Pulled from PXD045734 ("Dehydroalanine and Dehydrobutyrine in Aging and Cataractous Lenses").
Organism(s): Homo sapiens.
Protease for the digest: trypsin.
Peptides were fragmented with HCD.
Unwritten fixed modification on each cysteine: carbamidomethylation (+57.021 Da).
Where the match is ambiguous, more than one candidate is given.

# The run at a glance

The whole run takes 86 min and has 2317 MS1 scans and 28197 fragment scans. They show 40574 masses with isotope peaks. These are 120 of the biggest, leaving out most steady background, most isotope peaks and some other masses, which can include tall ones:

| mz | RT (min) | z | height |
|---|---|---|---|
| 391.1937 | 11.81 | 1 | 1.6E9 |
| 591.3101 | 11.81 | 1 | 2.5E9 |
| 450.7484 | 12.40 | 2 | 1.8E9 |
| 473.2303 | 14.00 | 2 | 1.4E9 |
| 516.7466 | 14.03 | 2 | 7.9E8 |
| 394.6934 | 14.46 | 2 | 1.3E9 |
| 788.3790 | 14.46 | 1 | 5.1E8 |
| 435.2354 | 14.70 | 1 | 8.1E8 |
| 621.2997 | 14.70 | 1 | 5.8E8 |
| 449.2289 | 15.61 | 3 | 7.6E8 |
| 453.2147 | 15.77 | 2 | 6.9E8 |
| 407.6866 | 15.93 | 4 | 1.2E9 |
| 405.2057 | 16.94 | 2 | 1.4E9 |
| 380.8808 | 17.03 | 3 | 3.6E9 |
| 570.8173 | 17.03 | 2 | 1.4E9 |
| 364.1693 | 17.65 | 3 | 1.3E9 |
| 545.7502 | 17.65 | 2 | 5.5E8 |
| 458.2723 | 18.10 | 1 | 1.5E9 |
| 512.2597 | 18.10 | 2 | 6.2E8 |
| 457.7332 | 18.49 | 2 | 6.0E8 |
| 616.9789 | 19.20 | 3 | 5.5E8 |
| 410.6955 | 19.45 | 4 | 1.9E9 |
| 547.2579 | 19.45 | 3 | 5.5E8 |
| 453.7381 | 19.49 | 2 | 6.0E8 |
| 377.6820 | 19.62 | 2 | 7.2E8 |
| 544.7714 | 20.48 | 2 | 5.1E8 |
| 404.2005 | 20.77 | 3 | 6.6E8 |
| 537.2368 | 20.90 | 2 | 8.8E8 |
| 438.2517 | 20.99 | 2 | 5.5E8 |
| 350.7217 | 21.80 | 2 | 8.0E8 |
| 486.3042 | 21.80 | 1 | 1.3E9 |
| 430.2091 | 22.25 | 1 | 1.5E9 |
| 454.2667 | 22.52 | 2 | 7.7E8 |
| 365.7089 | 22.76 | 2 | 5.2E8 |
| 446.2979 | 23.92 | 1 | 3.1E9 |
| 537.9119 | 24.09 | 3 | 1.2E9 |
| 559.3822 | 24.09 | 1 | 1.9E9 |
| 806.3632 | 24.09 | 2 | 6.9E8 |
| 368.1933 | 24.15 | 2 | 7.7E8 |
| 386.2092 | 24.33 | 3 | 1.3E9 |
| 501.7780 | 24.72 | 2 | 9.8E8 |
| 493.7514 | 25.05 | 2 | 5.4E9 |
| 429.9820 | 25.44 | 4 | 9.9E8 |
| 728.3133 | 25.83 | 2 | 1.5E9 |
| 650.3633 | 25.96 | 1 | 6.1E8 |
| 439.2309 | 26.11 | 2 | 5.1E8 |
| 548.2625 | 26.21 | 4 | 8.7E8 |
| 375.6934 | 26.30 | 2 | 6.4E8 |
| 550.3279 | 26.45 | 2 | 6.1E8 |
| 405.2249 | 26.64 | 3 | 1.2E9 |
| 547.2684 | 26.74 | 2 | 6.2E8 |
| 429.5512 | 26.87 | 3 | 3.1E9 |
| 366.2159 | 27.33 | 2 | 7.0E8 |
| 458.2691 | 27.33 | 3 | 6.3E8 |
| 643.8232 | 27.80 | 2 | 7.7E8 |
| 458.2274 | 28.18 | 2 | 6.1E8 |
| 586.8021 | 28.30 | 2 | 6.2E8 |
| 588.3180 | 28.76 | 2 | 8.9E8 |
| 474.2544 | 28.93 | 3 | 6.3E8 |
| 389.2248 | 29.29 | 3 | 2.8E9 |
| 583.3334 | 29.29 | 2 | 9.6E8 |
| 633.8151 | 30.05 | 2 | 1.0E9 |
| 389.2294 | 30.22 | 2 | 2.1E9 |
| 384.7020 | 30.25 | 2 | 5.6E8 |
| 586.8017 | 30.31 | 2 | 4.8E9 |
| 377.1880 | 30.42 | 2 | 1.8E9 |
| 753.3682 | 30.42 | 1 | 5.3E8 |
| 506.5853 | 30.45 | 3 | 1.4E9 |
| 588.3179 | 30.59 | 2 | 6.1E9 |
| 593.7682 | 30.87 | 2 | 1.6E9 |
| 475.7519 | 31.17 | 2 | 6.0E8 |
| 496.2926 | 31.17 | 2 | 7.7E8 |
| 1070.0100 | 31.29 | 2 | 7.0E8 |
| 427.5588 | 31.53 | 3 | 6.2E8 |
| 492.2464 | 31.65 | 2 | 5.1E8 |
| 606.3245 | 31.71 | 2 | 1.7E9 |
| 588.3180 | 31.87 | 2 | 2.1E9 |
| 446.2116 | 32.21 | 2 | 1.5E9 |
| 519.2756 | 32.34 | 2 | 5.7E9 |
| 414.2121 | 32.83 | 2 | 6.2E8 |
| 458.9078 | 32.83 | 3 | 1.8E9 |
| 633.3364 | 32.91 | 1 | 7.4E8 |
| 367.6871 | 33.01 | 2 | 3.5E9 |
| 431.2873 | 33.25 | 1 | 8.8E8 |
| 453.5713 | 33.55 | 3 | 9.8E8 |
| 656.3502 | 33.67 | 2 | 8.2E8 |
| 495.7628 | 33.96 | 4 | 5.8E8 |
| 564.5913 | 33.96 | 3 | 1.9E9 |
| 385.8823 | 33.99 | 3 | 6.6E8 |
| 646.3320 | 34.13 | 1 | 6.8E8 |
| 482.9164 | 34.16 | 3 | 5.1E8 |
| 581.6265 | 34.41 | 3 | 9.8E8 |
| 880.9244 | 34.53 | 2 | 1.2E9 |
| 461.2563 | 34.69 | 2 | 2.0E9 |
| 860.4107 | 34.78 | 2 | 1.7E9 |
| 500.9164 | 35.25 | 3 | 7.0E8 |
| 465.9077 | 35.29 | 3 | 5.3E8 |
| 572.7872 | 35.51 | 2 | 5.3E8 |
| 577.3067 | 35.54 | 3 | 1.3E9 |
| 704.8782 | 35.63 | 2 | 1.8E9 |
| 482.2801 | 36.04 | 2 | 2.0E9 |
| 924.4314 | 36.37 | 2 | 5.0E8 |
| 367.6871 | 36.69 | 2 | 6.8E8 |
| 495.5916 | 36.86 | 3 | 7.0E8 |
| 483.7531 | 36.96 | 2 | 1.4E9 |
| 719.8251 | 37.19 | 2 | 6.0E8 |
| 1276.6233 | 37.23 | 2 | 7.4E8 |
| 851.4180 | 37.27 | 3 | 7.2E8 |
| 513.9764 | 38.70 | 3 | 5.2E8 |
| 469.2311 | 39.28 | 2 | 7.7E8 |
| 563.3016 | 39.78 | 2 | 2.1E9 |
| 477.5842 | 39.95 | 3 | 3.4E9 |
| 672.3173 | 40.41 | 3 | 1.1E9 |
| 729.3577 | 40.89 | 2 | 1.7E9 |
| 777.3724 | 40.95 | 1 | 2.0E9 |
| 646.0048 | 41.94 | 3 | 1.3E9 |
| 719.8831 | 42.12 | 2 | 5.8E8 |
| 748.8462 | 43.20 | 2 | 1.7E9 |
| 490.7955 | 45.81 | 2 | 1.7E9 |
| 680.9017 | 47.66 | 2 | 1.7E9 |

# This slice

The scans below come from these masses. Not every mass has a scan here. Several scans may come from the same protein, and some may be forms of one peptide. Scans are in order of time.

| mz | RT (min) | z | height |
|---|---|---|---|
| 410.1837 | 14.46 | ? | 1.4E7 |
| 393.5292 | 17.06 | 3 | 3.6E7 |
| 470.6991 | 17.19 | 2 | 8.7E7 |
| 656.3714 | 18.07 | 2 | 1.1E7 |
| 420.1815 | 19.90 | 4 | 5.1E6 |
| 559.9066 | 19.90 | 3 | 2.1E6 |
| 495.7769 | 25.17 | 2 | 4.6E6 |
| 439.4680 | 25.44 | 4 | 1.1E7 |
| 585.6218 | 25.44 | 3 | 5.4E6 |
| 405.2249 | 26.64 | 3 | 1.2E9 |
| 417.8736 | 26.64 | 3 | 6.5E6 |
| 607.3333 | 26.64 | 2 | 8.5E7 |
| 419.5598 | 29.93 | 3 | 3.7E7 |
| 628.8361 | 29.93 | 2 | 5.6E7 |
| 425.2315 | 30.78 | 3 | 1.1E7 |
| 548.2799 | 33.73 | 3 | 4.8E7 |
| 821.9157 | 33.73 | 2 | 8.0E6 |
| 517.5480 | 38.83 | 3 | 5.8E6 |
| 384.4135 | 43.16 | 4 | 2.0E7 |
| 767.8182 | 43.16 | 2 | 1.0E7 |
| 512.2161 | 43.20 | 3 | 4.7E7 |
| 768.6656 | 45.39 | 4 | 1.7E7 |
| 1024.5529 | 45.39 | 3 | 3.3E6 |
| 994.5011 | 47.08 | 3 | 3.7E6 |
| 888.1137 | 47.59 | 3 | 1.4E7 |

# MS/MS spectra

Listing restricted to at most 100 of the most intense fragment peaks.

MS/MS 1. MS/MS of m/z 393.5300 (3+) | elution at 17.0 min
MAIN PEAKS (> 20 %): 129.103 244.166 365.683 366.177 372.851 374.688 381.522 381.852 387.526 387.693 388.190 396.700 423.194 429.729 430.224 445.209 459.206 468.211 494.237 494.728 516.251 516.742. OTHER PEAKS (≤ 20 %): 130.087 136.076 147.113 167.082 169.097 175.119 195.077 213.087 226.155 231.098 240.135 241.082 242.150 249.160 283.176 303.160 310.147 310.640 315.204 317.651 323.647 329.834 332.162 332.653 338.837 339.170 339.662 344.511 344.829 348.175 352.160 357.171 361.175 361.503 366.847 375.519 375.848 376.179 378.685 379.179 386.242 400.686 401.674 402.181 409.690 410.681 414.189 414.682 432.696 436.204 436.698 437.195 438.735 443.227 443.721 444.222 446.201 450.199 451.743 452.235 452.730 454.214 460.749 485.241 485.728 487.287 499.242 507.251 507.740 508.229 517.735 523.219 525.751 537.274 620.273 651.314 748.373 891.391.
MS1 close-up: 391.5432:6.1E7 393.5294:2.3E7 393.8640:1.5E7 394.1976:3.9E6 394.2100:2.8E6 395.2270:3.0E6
Assignment: unknown

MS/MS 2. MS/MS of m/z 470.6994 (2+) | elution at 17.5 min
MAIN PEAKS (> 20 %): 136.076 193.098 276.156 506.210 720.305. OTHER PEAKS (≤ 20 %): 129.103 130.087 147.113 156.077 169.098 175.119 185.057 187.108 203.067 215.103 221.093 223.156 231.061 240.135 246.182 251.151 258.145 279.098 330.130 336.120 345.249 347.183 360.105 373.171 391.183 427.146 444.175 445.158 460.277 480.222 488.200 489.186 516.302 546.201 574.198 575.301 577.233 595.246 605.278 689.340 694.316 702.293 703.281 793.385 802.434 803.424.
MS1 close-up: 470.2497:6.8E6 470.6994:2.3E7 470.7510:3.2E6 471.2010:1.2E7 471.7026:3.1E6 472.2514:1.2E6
Assignment: no reliable match
Several fragments fit a peptide of similar m/z: HLNDDVVK, charge 2, m/z 470.25; its peaks: y1 at 147.11; y2 at 246.18; b2 at 251.15; y3 at 345.25; y4 at 460.28; b4 at 480.22; y5 at 575.30; b5 at 595.25; b6 at 694.32; b7 at 793.39; y7 at 802.43

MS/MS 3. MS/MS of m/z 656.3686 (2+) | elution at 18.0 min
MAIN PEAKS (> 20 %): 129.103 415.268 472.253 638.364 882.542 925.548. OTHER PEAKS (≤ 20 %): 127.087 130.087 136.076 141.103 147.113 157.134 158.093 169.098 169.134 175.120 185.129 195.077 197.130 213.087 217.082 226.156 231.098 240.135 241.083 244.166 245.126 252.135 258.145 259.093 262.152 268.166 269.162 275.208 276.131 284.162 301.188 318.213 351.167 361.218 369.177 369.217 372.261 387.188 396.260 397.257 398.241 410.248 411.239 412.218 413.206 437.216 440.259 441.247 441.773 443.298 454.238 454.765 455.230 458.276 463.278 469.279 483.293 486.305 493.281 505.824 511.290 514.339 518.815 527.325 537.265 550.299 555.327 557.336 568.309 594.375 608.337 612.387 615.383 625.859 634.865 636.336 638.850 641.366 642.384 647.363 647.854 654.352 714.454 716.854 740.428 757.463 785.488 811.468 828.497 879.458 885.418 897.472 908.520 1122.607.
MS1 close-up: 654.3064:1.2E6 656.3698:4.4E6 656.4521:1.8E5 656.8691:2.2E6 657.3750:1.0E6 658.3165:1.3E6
Assignment: EEKPAVTAAPK[Carbamyl]K
ID confidence: 0.90
Source protein: Alpha-crystallin B chain (CRYAB, P02511)
Peak labels: y1-18 at 129.10; y3 at 415.27; y9 at 925.55; y9-17 at 908.52; int. AAP at 240.14; y3-17 at 398.24; int. PAVTAA at 511.29; prec-18^2+ at 647.36; y4 at 486.31; y1 at 147.11; a2 at 231.10; int. PAV at 268.17; b3-18 at 369.18; y10^2+ at 527.33; y7 at 757.46; y1-17 at 130.09; y6-17 at 641.37; b6-18 at 636.34; y10-17^2+ at 518.82; b9 at 897.47; y8 at 828.50; b2-18 at 241.08; b9-18 at 879.46; b5-18 at 537.27; prec-17^2+ at 647.85; b2 at 259.09; y4-17 at 469.28; int. AAPK[Carbamyl] at 411.24; int. KPAV at 396.26; y2-17 at 301.19; y9^2+ at 463.28; b3 at 387.19; y3-18 at 397.26; y7-17 at 740.43; int. PAVT at 369.22; y8-17 at 811.47; y9-17^2+ at 454.77; y2 at 318.21; b6 at 654.35

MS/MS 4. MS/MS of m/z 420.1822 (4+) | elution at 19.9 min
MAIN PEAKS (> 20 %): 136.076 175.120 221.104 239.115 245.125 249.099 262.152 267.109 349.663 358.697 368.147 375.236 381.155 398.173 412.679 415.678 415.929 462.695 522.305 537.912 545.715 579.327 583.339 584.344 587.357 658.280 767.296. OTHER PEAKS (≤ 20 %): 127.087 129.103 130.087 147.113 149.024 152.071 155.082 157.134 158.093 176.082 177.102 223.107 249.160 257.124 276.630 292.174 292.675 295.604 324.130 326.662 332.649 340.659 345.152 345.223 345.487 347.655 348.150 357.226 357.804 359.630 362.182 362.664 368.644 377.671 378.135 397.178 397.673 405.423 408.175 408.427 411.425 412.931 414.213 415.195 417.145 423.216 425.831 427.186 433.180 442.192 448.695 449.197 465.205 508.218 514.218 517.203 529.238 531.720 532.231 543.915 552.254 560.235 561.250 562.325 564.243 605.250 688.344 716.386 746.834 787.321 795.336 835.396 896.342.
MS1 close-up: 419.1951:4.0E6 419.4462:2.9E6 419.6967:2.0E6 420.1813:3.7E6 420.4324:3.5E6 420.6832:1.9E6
Assignment: HEERQDEHGFISR plus a calcium ion in place of two protons (+37.947 Da), site not determined
ID confidence: 0.90
Source protein: Alpha-crystallin B chain (CRYAB, P02511)
Peak labels: y5 at 579.33; y3 at 375.24; b6^2+ at 398.17; y2 at 262.15; y1 at 175.12; b2 at 267.11; y4 at 522.31; y6^2+ at 358.70; b2-18 at 249.10; a2 at 239.12; y2-17 at 245.13; prec-17^4+ at 415.93; prec-18^4+ at 415.68; y1-17 at 158.09; int. ERQ at 414.21; int. ERQD at 529.24; y6 at 716.39; y12^3+ at 514.22; b5^2+ at 340.66; b4^2+ at 276.63; y3-18 at 357.23; y7^2+ at 442.19; int. EER at 415.20; b6 at 795.34; b4 at 552.25

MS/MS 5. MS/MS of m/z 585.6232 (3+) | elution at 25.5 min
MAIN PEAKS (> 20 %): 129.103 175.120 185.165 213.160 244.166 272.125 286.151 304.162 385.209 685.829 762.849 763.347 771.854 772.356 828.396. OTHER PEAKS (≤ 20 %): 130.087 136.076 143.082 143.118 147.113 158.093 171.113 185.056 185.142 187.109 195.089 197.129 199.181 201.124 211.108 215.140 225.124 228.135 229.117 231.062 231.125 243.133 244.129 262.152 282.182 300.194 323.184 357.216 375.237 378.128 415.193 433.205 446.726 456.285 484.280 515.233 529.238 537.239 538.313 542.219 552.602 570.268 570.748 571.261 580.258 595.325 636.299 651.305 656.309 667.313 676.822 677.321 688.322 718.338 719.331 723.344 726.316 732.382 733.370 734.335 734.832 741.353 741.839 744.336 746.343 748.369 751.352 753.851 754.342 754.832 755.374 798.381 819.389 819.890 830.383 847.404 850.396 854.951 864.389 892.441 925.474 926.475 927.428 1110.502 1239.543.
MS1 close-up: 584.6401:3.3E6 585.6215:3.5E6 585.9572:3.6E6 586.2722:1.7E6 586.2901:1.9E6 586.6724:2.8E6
Assignment: VLGDVIEVHGKHEER and a calcium ion in place of two protons (+37.947 Da), position not fixed by the fragments
ID confidence: 0.90
Source protein: Alpha-crystallin B chain (CRYAB, P02511)
Peak labels: a2 at 185.17; y13^2+ iso1 at 772.36; y13^2+ at 771.85; y1 at 175.12; y14^2+ at 828.40; b2 at 213.16; y2 at 304.16; y13-17^2+ at 763.35; y2-18 at 286.15; y13-18^2+ at 762.85; y11^2+ at 685.83; int. GDV at 272.13; b4 at 385.21; y14-17^2+ at 819.89; y3-18 at 415.19; y14-18^2+ at 819.39; y10^2+ at 636.30; y4 at 570.27; y14^3+ at 552.60; a4 at 357.22; y3 at 433.21; y11-17^2+ at 677.32; int. HG at 195.09; b7-18 at 746.34; y7 at 892.44; int. LG-28 at 143.12; y11-18^2+ at 676.82; y1-17 at 158.09; y12-17^2+ at 734.83; int. HGK at 323.18; y12-18^2+ at 734.34; int. LG at 171.11; a5 at 456.29; y7^2+ at 446.73; y9-18^2+ at 570.75; b5 at 484.28

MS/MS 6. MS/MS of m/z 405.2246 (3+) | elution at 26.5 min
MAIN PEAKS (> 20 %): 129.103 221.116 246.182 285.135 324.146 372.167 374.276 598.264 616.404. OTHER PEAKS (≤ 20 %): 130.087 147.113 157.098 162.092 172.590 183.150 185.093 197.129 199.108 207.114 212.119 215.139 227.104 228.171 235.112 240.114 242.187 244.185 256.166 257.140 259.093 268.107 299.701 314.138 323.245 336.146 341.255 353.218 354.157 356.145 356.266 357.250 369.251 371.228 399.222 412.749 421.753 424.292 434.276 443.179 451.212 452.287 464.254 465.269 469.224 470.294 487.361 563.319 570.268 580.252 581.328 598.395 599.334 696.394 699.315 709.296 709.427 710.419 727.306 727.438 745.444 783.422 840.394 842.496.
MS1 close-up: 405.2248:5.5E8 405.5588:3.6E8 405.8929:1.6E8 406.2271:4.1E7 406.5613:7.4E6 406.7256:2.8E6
Assignment: HFSPEELKVK
ID confidence: 0.99
Source protein: Alpha-crystallin B chain (CRYAB, P02511)
Peak labels: b3 at 372.17; y1-18 at 129.10; b2 at 285.14; y2 at 246.18; y3 at 374.28; y5 at 616.40; b5 at 598.26; y4 at 487.36; b3-18 at 354.16; a2 at 257.14; y1 at 147.11; int. LK at 242.19; y1-17 at 130.09; y7^2+ at 421.75; int. ELKV at 470.29; y5-18 at 598.40; b6 at 727.31; y6-18 at 727.44; y2-18 at 228.17; b4 at 469.22; int. LKV at 341.26; y6 at 745.44; y5-18^2+ at 299.70; b4^2+ at 235.11; int. PE at 227.10; y4^2+ at 244.19; int. PEE at 356.15; int. ELK at 371.23; y7 at 842.50; b6-18 at 709.30; int. EE at 259.09; int. SP-28 at 157.10; y7-18^2+ at 412.75; y3-18 at 356.27; b7 at 840.39; int. ELK-18 at 353.22; int. SP at 185.09; int. PE-28 at 199.11; y8^2+ at 465.27; int. SPE at 314.14; int. SPEE at 443.18; prec-18^3+ at 399.22; a6 at 699.32; a5 at 570.27; b5-18 at 580.25; y3-17 at 357.25; int. PEELKV at 696.39; b4-18 at 451.21

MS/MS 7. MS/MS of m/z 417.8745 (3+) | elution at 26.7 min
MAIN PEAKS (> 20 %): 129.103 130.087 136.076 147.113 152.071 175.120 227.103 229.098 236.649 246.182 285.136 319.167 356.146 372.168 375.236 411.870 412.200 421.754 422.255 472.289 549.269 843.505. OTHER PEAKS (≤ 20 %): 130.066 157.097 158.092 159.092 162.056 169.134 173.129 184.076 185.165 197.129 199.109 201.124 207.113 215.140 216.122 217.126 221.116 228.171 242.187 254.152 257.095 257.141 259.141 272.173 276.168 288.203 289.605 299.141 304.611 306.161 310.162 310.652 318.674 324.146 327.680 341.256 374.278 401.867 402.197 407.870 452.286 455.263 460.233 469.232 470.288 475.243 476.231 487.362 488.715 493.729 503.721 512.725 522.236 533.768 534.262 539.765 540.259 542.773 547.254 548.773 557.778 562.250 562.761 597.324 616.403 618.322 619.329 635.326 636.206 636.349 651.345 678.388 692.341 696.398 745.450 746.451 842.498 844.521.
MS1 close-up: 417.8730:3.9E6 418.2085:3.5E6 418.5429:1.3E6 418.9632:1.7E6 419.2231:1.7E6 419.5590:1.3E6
Assignment: none found

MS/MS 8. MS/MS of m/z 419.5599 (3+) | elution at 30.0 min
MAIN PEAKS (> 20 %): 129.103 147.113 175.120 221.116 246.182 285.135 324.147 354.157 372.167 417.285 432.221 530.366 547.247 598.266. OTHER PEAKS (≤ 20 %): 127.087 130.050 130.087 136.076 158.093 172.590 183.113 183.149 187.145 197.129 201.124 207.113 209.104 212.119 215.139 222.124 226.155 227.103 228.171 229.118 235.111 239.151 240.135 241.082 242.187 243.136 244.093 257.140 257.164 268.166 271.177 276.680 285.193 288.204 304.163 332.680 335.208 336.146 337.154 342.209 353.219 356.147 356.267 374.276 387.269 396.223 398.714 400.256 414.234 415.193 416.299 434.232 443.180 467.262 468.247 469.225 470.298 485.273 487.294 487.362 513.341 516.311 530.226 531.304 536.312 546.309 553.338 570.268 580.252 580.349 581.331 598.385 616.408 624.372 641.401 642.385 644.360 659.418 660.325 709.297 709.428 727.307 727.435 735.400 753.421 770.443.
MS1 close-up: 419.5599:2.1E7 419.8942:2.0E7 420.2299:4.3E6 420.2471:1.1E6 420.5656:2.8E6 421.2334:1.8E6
Compared with scan 6, the neutral mass is about 43.01 Da heavier. Shared peaks include that scan's b2, b3, b4, b4^2+, b5, b6, y1 and y2. Moved by the same mass: that scan's y3 to 417.29, y4 to 530.37, y5 to 659.42.
Assignment: HFSPEELK[Carbamyl]VK
ID confidence: 0.90
Source protein: Alpha-crystallin B chain (CRYAB, P02511)
Peak labels: b3 at 372.17; b2 at 285.14; y1-18 at 129.10; y2 at 246.18; b5 at 598.27; b3-18 at 354.16; y3 at 417.29; y1 at 147.11; y4 at 530.37; a2 at 257.14; b6 at 727.31; y5 at 659.42; y3-17 at 400.26; y1-17 at 130.09; int. ELK[Carbamyl]-18 at 396.22; y4-17 at 513.34; y5-17 at 642.39; b6-18 at 709.30; int. ELK[Carbamyl] at 414.23; y2-18 at 228.17; b4^2+ at 235.11; b5-18 at 580.25; int. PEE at 356.15; a5 at 570.27; y5-18 at 641.40; b4 at 469.23; int. SPEE at 443.18; y6-18 at 770.44

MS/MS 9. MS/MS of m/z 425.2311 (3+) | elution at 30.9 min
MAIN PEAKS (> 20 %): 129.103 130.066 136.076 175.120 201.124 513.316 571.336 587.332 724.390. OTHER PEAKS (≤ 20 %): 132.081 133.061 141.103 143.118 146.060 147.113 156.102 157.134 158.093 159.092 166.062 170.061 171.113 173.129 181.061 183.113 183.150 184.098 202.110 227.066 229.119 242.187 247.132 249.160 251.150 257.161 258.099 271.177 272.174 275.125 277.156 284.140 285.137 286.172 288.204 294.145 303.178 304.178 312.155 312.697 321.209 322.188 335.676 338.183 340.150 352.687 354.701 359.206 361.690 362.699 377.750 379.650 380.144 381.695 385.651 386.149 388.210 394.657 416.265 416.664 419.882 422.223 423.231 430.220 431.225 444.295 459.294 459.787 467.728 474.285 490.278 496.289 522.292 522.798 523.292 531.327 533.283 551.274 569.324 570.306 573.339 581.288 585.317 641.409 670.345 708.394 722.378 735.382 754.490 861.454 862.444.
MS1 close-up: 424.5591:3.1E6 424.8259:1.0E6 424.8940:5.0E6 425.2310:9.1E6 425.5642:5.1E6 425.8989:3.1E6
Assignment: DIAIHHP[Oxidation]WIR
ID confidence: 0.50
Alternatives: DIAIHHPW[Oxidation]IR - 0.20
These differ only in where the modification sits.
Source protein: Alpha-crystallin B chain (CRYAB, P02511), if the peptide is right
Peak labels, assuming the first: a2 at 201.12; y4 at 587.33; y1 at 175.12; y5 at 724.39; int. AIH at 322.19; b2 at 229.12; y6^2+ at 431.23; y2 at 288.20; y8^2+ at 523.29; y3 at 474.29; y6 at 861.45; y5^2+ at 362.70; imm W at 159.09; y1-17 at 158.09; y4-17 at 570.31; int. IHH at 388.21; y4-18 at 569.32; y2-17 at 271.18

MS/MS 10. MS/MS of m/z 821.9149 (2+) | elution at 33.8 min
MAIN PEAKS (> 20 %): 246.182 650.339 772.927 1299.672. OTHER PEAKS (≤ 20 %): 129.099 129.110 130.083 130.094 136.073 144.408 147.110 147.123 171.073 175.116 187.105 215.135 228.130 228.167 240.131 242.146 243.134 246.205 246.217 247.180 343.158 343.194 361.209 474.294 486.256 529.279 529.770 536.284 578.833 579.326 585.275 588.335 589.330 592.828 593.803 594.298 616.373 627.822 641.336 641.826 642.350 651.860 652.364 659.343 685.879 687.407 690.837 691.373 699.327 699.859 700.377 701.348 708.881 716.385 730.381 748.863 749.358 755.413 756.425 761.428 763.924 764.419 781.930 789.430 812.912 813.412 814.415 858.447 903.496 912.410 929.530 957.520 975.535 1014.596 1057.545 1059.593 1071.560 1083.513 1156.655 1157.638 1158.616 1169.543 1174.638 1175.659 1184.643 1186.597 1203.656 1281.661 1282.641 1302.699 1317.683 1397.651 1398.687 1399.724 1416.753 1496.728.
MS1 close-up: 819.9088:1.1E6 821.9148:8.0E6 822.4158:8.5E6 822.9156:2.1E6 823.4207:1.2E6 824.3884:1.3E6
Assignment: LEKDRFS[Phospho]VNLDVK
ID confidence: 0.99
Source protein: Alpha-crystallin B chain (CRYAB, P02511)
Peak labels: prec-98^2+ at 772.93; y2 at 246.18; b11-98 at 1299.67; b11-98^2+ at 650.34; y3 at 361.21; b11^2+ at 699.33; b7-98 at 858.45; b11 at 1397.65; b8-98 at 957.52; a2 at 215.14; b9-98^2+ at 536.28; b10 at 1282.64; b5 at 642.35; b9-98 at 1071.56; y11-98^2+ iso1 at 652.36; y11-98^2+ at 651.86; b10-98 at 1184.64; y5 at 588.34; y4 at 474.29; b4 at 486.26; b2 at 243.13; y3-18 at 343.19; b6 at 789.43; y6 at 687.41; b10-98^2+ at 592.83; y10-98 at 1174.64; y11-98 at 1302.70; b9^2+ at 585.28; b9 at 1169.54; y9-98 at 1059.59; prec-17^2+ at 813.41; int. EKDR at 529.28; b12^2+ iso1 at 749.36; y8-98 at 903.50; y7-98 at 756.43; b12 at 1496.73; y12-98^2+ at 716.39; a6 at 761.43; b12^2+ at 748.86; prec-18^2+ at 812.91

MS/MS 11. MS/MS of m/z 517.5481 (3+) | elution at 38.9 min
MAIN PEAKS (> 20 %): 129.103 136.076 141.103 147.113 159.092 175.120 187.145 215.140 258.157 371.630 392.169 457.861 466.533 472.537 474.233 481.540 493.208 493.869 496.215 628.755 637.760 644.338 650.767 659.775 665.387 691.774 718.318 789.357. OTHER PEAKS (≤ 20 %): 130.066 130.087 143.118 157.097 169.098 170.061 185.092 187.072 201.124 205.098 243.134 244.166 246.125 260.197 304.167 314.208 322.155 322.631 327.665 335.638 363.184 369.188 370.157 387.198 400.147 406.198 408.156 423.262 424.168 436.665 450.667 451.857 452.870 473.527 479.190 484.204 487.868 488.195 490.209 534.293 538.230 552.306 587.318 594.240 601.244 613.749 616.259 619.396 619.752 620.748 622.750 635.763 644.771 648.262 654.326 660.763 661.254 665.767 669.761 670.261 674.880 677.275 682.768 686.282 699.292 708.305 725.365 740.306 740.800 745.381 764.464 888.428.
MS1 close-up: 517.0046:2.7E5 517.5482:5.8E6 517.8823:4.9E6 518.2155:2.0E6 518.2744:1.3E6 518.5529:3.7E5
Assignment: APSWFDTGLSEM[Oxidation]R with a calcium ion in place of two protons (+37.947 Da) (unlocalised)
ID confidence: 0.40
Source protein: Alpha-crystallin B chain (CRYAB, P02511), if the peptide is right
Peak labels: prec-64^3+ at 496.22; y11-64^2+ at 659.78; y12^3+ at 493.87; y1 at 175.12; y4-64 at 474.23; y2-64 at 258.16; y11^2+ at 691.77; a2 at 141.10; y6-64 at 644.34; imm W at 159.09; y12-64^2+ at 708.31; b2 at 169.10; y4 at 538.23; y10-64^2+ at 616.26; y7-64 at 745.38; y11-18^2+ at 682.77; y10^2+ at 648.26; y3-64 at 387.20; y2 at 322.16; y12^2+ at 740.31; y5-64 at 587.32

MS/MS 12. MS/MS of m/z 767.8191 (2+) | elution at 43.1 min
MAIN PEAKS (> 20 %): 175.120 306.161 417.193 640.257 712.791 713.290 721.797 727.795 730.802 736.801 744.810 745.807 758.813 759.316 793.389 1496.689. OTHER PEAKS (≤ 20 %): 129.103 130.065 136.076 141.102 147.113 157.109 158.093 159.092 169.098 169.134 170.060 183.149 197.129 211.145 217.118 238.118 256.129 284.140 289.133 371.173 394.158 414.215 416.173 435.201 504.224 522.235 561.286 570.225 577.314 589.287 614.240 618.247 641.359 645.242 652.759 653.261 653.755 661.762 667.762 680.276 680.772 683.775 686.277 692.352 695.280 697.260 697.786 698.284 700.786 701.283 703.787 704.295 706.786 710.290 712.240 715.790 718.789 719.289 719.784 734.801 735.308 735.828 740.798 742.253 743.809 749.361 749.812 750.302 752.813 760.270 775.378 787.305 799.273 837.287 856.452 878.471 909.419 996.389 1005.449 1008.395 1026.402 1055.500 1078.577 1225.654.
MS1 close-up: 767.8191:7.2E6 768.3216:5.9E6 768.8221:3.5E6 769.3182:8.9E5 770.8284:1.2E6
Assignment: APSWFDTGLSEMR plus a calcium ion in place of two protons (+37.947 Da), site not determined
ID confidence: 0.90
Source protein: Alpha-crystallin B chain (CRYAB, P02511)
Peak labels: prec-17^2+ at 759.32; prec-18^2+ at 758.81; y1 at 175.12; y10^2+ at 640.26; y2 at 306.16; y7 at 793.39; y3-18 at 417.19; y7-18 at 775.38; b6 at 742.25; imm W at 159.09; b2 at 169.10; a2 at 141.10; y1-18 at 157.11; y1-17 at 158.09; y4-18 at 504.22; y3 at 435.20; b3 at 256.13; y11^2+ at 683.78; int. PSW at 371.17; y4 at 522.24; b3-18 at 238.12; y2-17 at 289.13

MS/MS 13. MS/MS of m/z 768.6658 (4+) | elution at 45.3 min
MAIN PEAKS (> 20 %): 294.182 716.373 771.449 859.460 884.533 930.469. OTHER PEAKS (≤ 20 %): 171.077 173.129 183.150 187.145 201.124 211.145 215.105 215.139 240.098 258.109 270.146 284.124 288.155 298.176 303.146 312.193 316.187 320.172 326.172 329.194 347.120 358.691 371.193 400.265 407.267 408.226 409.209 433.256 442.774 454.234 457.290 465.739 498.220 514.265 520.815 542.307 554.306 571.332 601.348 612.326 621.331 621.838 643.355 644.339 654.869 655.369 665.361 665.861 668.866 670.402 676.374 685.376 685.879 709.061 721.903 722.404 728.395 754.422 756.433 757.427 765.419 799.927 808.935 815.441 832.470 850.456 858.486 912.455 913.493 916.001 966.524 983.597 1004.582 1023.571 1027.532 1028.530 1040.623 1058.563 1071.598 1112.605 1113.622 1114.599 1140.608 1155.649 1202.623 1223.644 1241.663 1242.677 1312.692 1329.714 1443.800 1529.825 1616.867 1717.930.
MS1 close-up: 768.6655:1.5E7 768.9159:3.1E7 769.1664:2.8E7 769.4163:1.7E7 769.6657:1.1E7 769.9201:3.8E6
Assignment: YRIPADVDPLTITSSLSSDGVLTVNGPRK
ID confidence: 0.99
Source protein: Alpha-crystallin B chain (CRYAB, P02511)
Peak labels: b8 at 930.47; b6 at 716.37; y17^2+ at 859.46; y8 at 884.53; y7 at 771.45; int. PLT-18 at 294.18; y16^2+ at 808.94; y10 at 1040.62; y13 at 1329.71; y12 at 1242.68; y5 at 571.33; b11-18 at 1223.64; b9^2+ at 514.27; int. LT-28 at 187.15; y19^2+ at 966.52; b7 at 815.44; y4 at 457.29; int. LT at 215.14; y13^2+ iso1 at 665.86; y13^2+ at 665.36; b10 at 1140.61; y6 at 670.40; int. IP-28 at 183.15; y15^2+ at 765.42; int. PLT at 312.19; b11^2+ iso1 at 621.84; y18^2+ at 916.00; b8^2+ at 465.74; b11-18^2+ at 612.33; int. IP at 211.15; b11^2+ at 621.33; y11 at 1155.65; int. PADVD at 498.22; b3 at 433.26; y14^2+ iso1 at 722.40; y14^2+ at 721.90; b8-18 at 912.46; b11 at 1241.66; b2-17 at 303.15; b2 at 320.17; b5 at 601.35; b9 iso1 at 1028.53; y10^2+ at 520.82; int. SL-28 at 173.13; int. SSL-18 at 270.15; int. PAD at 284.12; b12-18^2+ at 668.87; b13^2+ at 728.40; int. SL at 201.12; b9 at 1027.53; a10 at 1112.61; y9 at 983.60; y21^2+ at 1071.60; int. TIT at 316.19; y17-18^2+ at 850.46; b6^2+ at 358.69; int. DV at 215.11; y8^2+ at 442.77; int. TIT-18 at 298.18; y5-17 at 554.31; b7^2+ at 408.23; int. DPL at 326.17; y16-18^2+ at 799.93; y3 at 400.27; y16 at 1616.87; int. SSL at 288.16; int. SSDG at 347.12; y15 at 1529.83; y7-17 at 754.42; y13-17 at 1312.69

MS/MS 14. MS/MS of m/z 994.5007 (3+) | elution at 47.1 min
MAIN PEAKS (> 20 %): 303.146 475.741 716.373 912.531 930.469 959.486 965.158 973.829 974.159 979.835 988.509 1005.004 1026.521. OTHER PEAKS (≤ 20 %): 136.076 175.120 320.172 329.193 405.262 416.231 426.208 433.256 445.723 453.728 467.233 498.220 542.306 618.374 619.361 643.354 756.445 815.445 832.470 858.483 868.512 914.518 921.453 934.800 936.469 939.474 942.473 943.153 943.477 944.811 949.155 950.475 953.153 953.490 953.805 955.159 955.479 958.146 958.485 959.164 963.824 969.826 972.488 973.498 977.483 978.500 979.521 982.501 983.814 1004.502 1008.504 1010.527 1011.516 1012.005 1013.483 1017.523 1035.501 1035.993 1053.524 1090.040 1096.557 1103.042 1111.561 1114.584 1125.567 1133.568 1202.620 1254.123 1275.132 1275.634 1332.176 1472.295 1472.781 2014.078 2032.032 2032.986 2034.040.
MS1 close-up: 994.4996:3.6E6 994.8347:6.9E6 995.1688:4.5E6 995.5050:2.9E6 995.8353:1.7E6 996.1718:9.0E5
Assignment: YRIPADVDPLTITSSLSSDGVLTVNGPR, carrying a calcium ion in place of two protons (+37.947 Da) at an undetermined site
ID confidence: 0.40
Source protein: Alpha-crystallin B chain (CRYAB, P02511), if the peptide is right
Peak labels: b8 at 930.47; b6 at 716.37; prec-18^3+ at 988.51; y9 at 912.53; b2-17 at 303.15; y20^2+ at 1026.52; b2 at 320.17; y3 at 329.19; b3 at 433.26; y22^2+ at 1133.57; y25^2+ iso1 at 1275.63; y20-18^2+ at 1017.52; b19^2+ at 1035.50; b7 at 815.45; y4-17 at 426.21; imm Y at 136.08; y7 at 756.45; y1 at 175.12; b3-17 at 416.23; y25^2+ at 1275.13; int. PADVD at 498.22; y6 at 643.35; y20-18 at 2034.04; a3 at 405.26; y5 at 542.31; y18^2+ at 921.45

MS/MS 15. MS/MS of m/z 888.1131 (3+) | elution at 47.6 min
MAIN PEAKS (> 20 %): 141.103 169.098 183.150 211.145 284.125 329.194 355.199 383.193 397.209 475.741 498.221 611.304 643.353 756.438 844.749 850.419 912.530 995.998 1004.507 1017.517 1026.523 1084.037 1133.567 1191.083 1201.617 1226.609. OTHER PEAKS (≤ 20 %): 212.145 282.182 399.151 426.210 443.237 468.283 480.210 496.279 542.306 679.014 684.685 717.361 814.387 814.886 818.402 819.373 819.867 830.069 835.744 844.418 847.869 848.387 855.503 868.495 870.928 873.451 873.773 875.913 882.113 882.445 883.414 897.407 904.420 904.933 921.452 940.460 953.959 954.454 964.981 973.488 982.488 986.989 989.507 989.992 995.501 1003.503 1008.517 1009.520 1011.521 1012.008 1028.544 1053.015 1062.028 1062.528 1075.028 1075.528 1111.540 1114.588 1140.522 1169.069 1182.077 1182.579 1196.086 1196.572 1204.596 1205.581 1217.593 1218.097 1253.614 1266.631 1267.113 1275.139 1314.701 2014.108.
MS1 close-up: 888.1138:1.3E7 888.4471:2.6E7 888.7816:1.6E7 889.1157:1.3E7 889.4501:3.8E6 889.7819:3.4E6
Assignment: unassigned

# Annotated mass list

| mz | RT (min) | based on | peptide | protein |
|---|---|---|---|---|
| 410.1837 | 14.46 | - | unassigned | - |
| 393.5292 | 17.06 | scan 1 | unassigned | - |
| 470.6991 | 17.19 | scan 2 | unassigned | - |
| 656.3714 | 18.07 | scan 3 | EEKPAVTAAPK[Carbamyl]K | CRYAB |
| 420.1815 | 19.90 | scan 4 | HEERQDEHGFISR plus a calcium ion in place of two protons (+37.947 Da), site not determined | CRYAB |
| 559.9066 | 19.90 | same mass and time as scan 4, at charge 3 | HEERQDEHGFISR + a calcium ion in place of two protons (+37.947 Da) (site open) | CRYAB |
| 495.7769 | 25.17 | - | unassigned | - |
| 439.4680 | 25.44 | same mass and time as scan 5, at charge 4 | VLGDVIEVHGKHEER with a calcium ion in place of two protons (+37.947 Da); the site is not settled | CRYAB |
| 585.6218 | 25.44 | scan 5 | VLGDVIEVHGKHEER and a calcium ion in place of two protons (+37.947 Da), position not fixed by the fragments | CRYAB |
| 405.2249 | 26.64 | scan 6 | HFSPEELKVK | CRYAB |
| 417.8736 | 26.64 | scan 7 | unassigned | - |
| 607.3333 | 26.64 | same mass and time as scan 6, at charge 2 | HFSPEELKVK | CRYAB |
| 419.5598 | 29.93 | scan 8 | HFSPEELK[Carbamyl]VK | CRYAB |
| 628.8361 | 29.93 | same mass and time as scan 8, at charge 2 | HFSPEELK[Carbamyl]VK | CRYAB |
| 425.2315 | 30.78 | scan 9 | DIAIHHP[Oxidation]WIR (uncertain) | CRYAB, if the peptide is right |
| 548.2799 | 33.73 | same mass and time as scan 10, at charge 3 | LEKDRFS[Phospho]VNLDVK | CRYAB |
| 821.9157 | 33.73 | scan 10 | LEKDRFS[Phospho]VNLDVK | CRYAB |
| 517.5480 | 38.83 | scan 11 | APSWFDTGLSEM[Oxidation]R, carrying a calcium ion in place of two protons (+37.947 Da) at an undetermined site (only a guess) | CRYAB, if the peptide is right |
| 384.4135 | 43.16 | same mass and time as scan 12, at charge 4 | APSWFDTGLSEMR, carrying a calcium ion in place of two protons (+37.947 Da) at an undetermined site | CRYAB |
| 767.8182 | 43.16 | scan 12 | APSWFDTGLSEMR with a calcium ion in place of two protons (+37.947 Da); the site is not settled | CRYAB |
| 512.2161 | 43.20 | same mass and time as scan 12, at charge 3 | APSWFDTGLSEMR, carrying a calcium ion in place of two protons (+37.947 Da) at an undetermined site | CRYAB |
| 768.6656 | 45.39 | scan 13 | YRIPADVDPLTITSSLSSDGVLTVNGPRK | CRYAB |
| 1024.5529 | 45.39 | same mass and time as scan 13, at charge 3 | YRIPADVDPLTITSSLSSDGVLTVNGPRK | CRYAB |
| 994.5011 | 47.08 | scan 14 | YRIPADVDPLTITSSLSSDGVLTVNGPR with a calcium ion in place of two protons (+37.947 Da) (unlocalised) (only a guess) | CRYAB, if the peptide is right |
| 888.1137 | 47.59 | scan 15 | unassigned | - |

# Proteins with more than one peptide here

- Scans 3, 4, 5, 6, 8, 10, 12 and 13: 7 peptides of Alpha-crystallin B chain (CRYAB, P02511). These scans cover residues 57-116, 122-150 and 164-175 of its 175 residues. Scans 9, 11 and 14 may belong here too.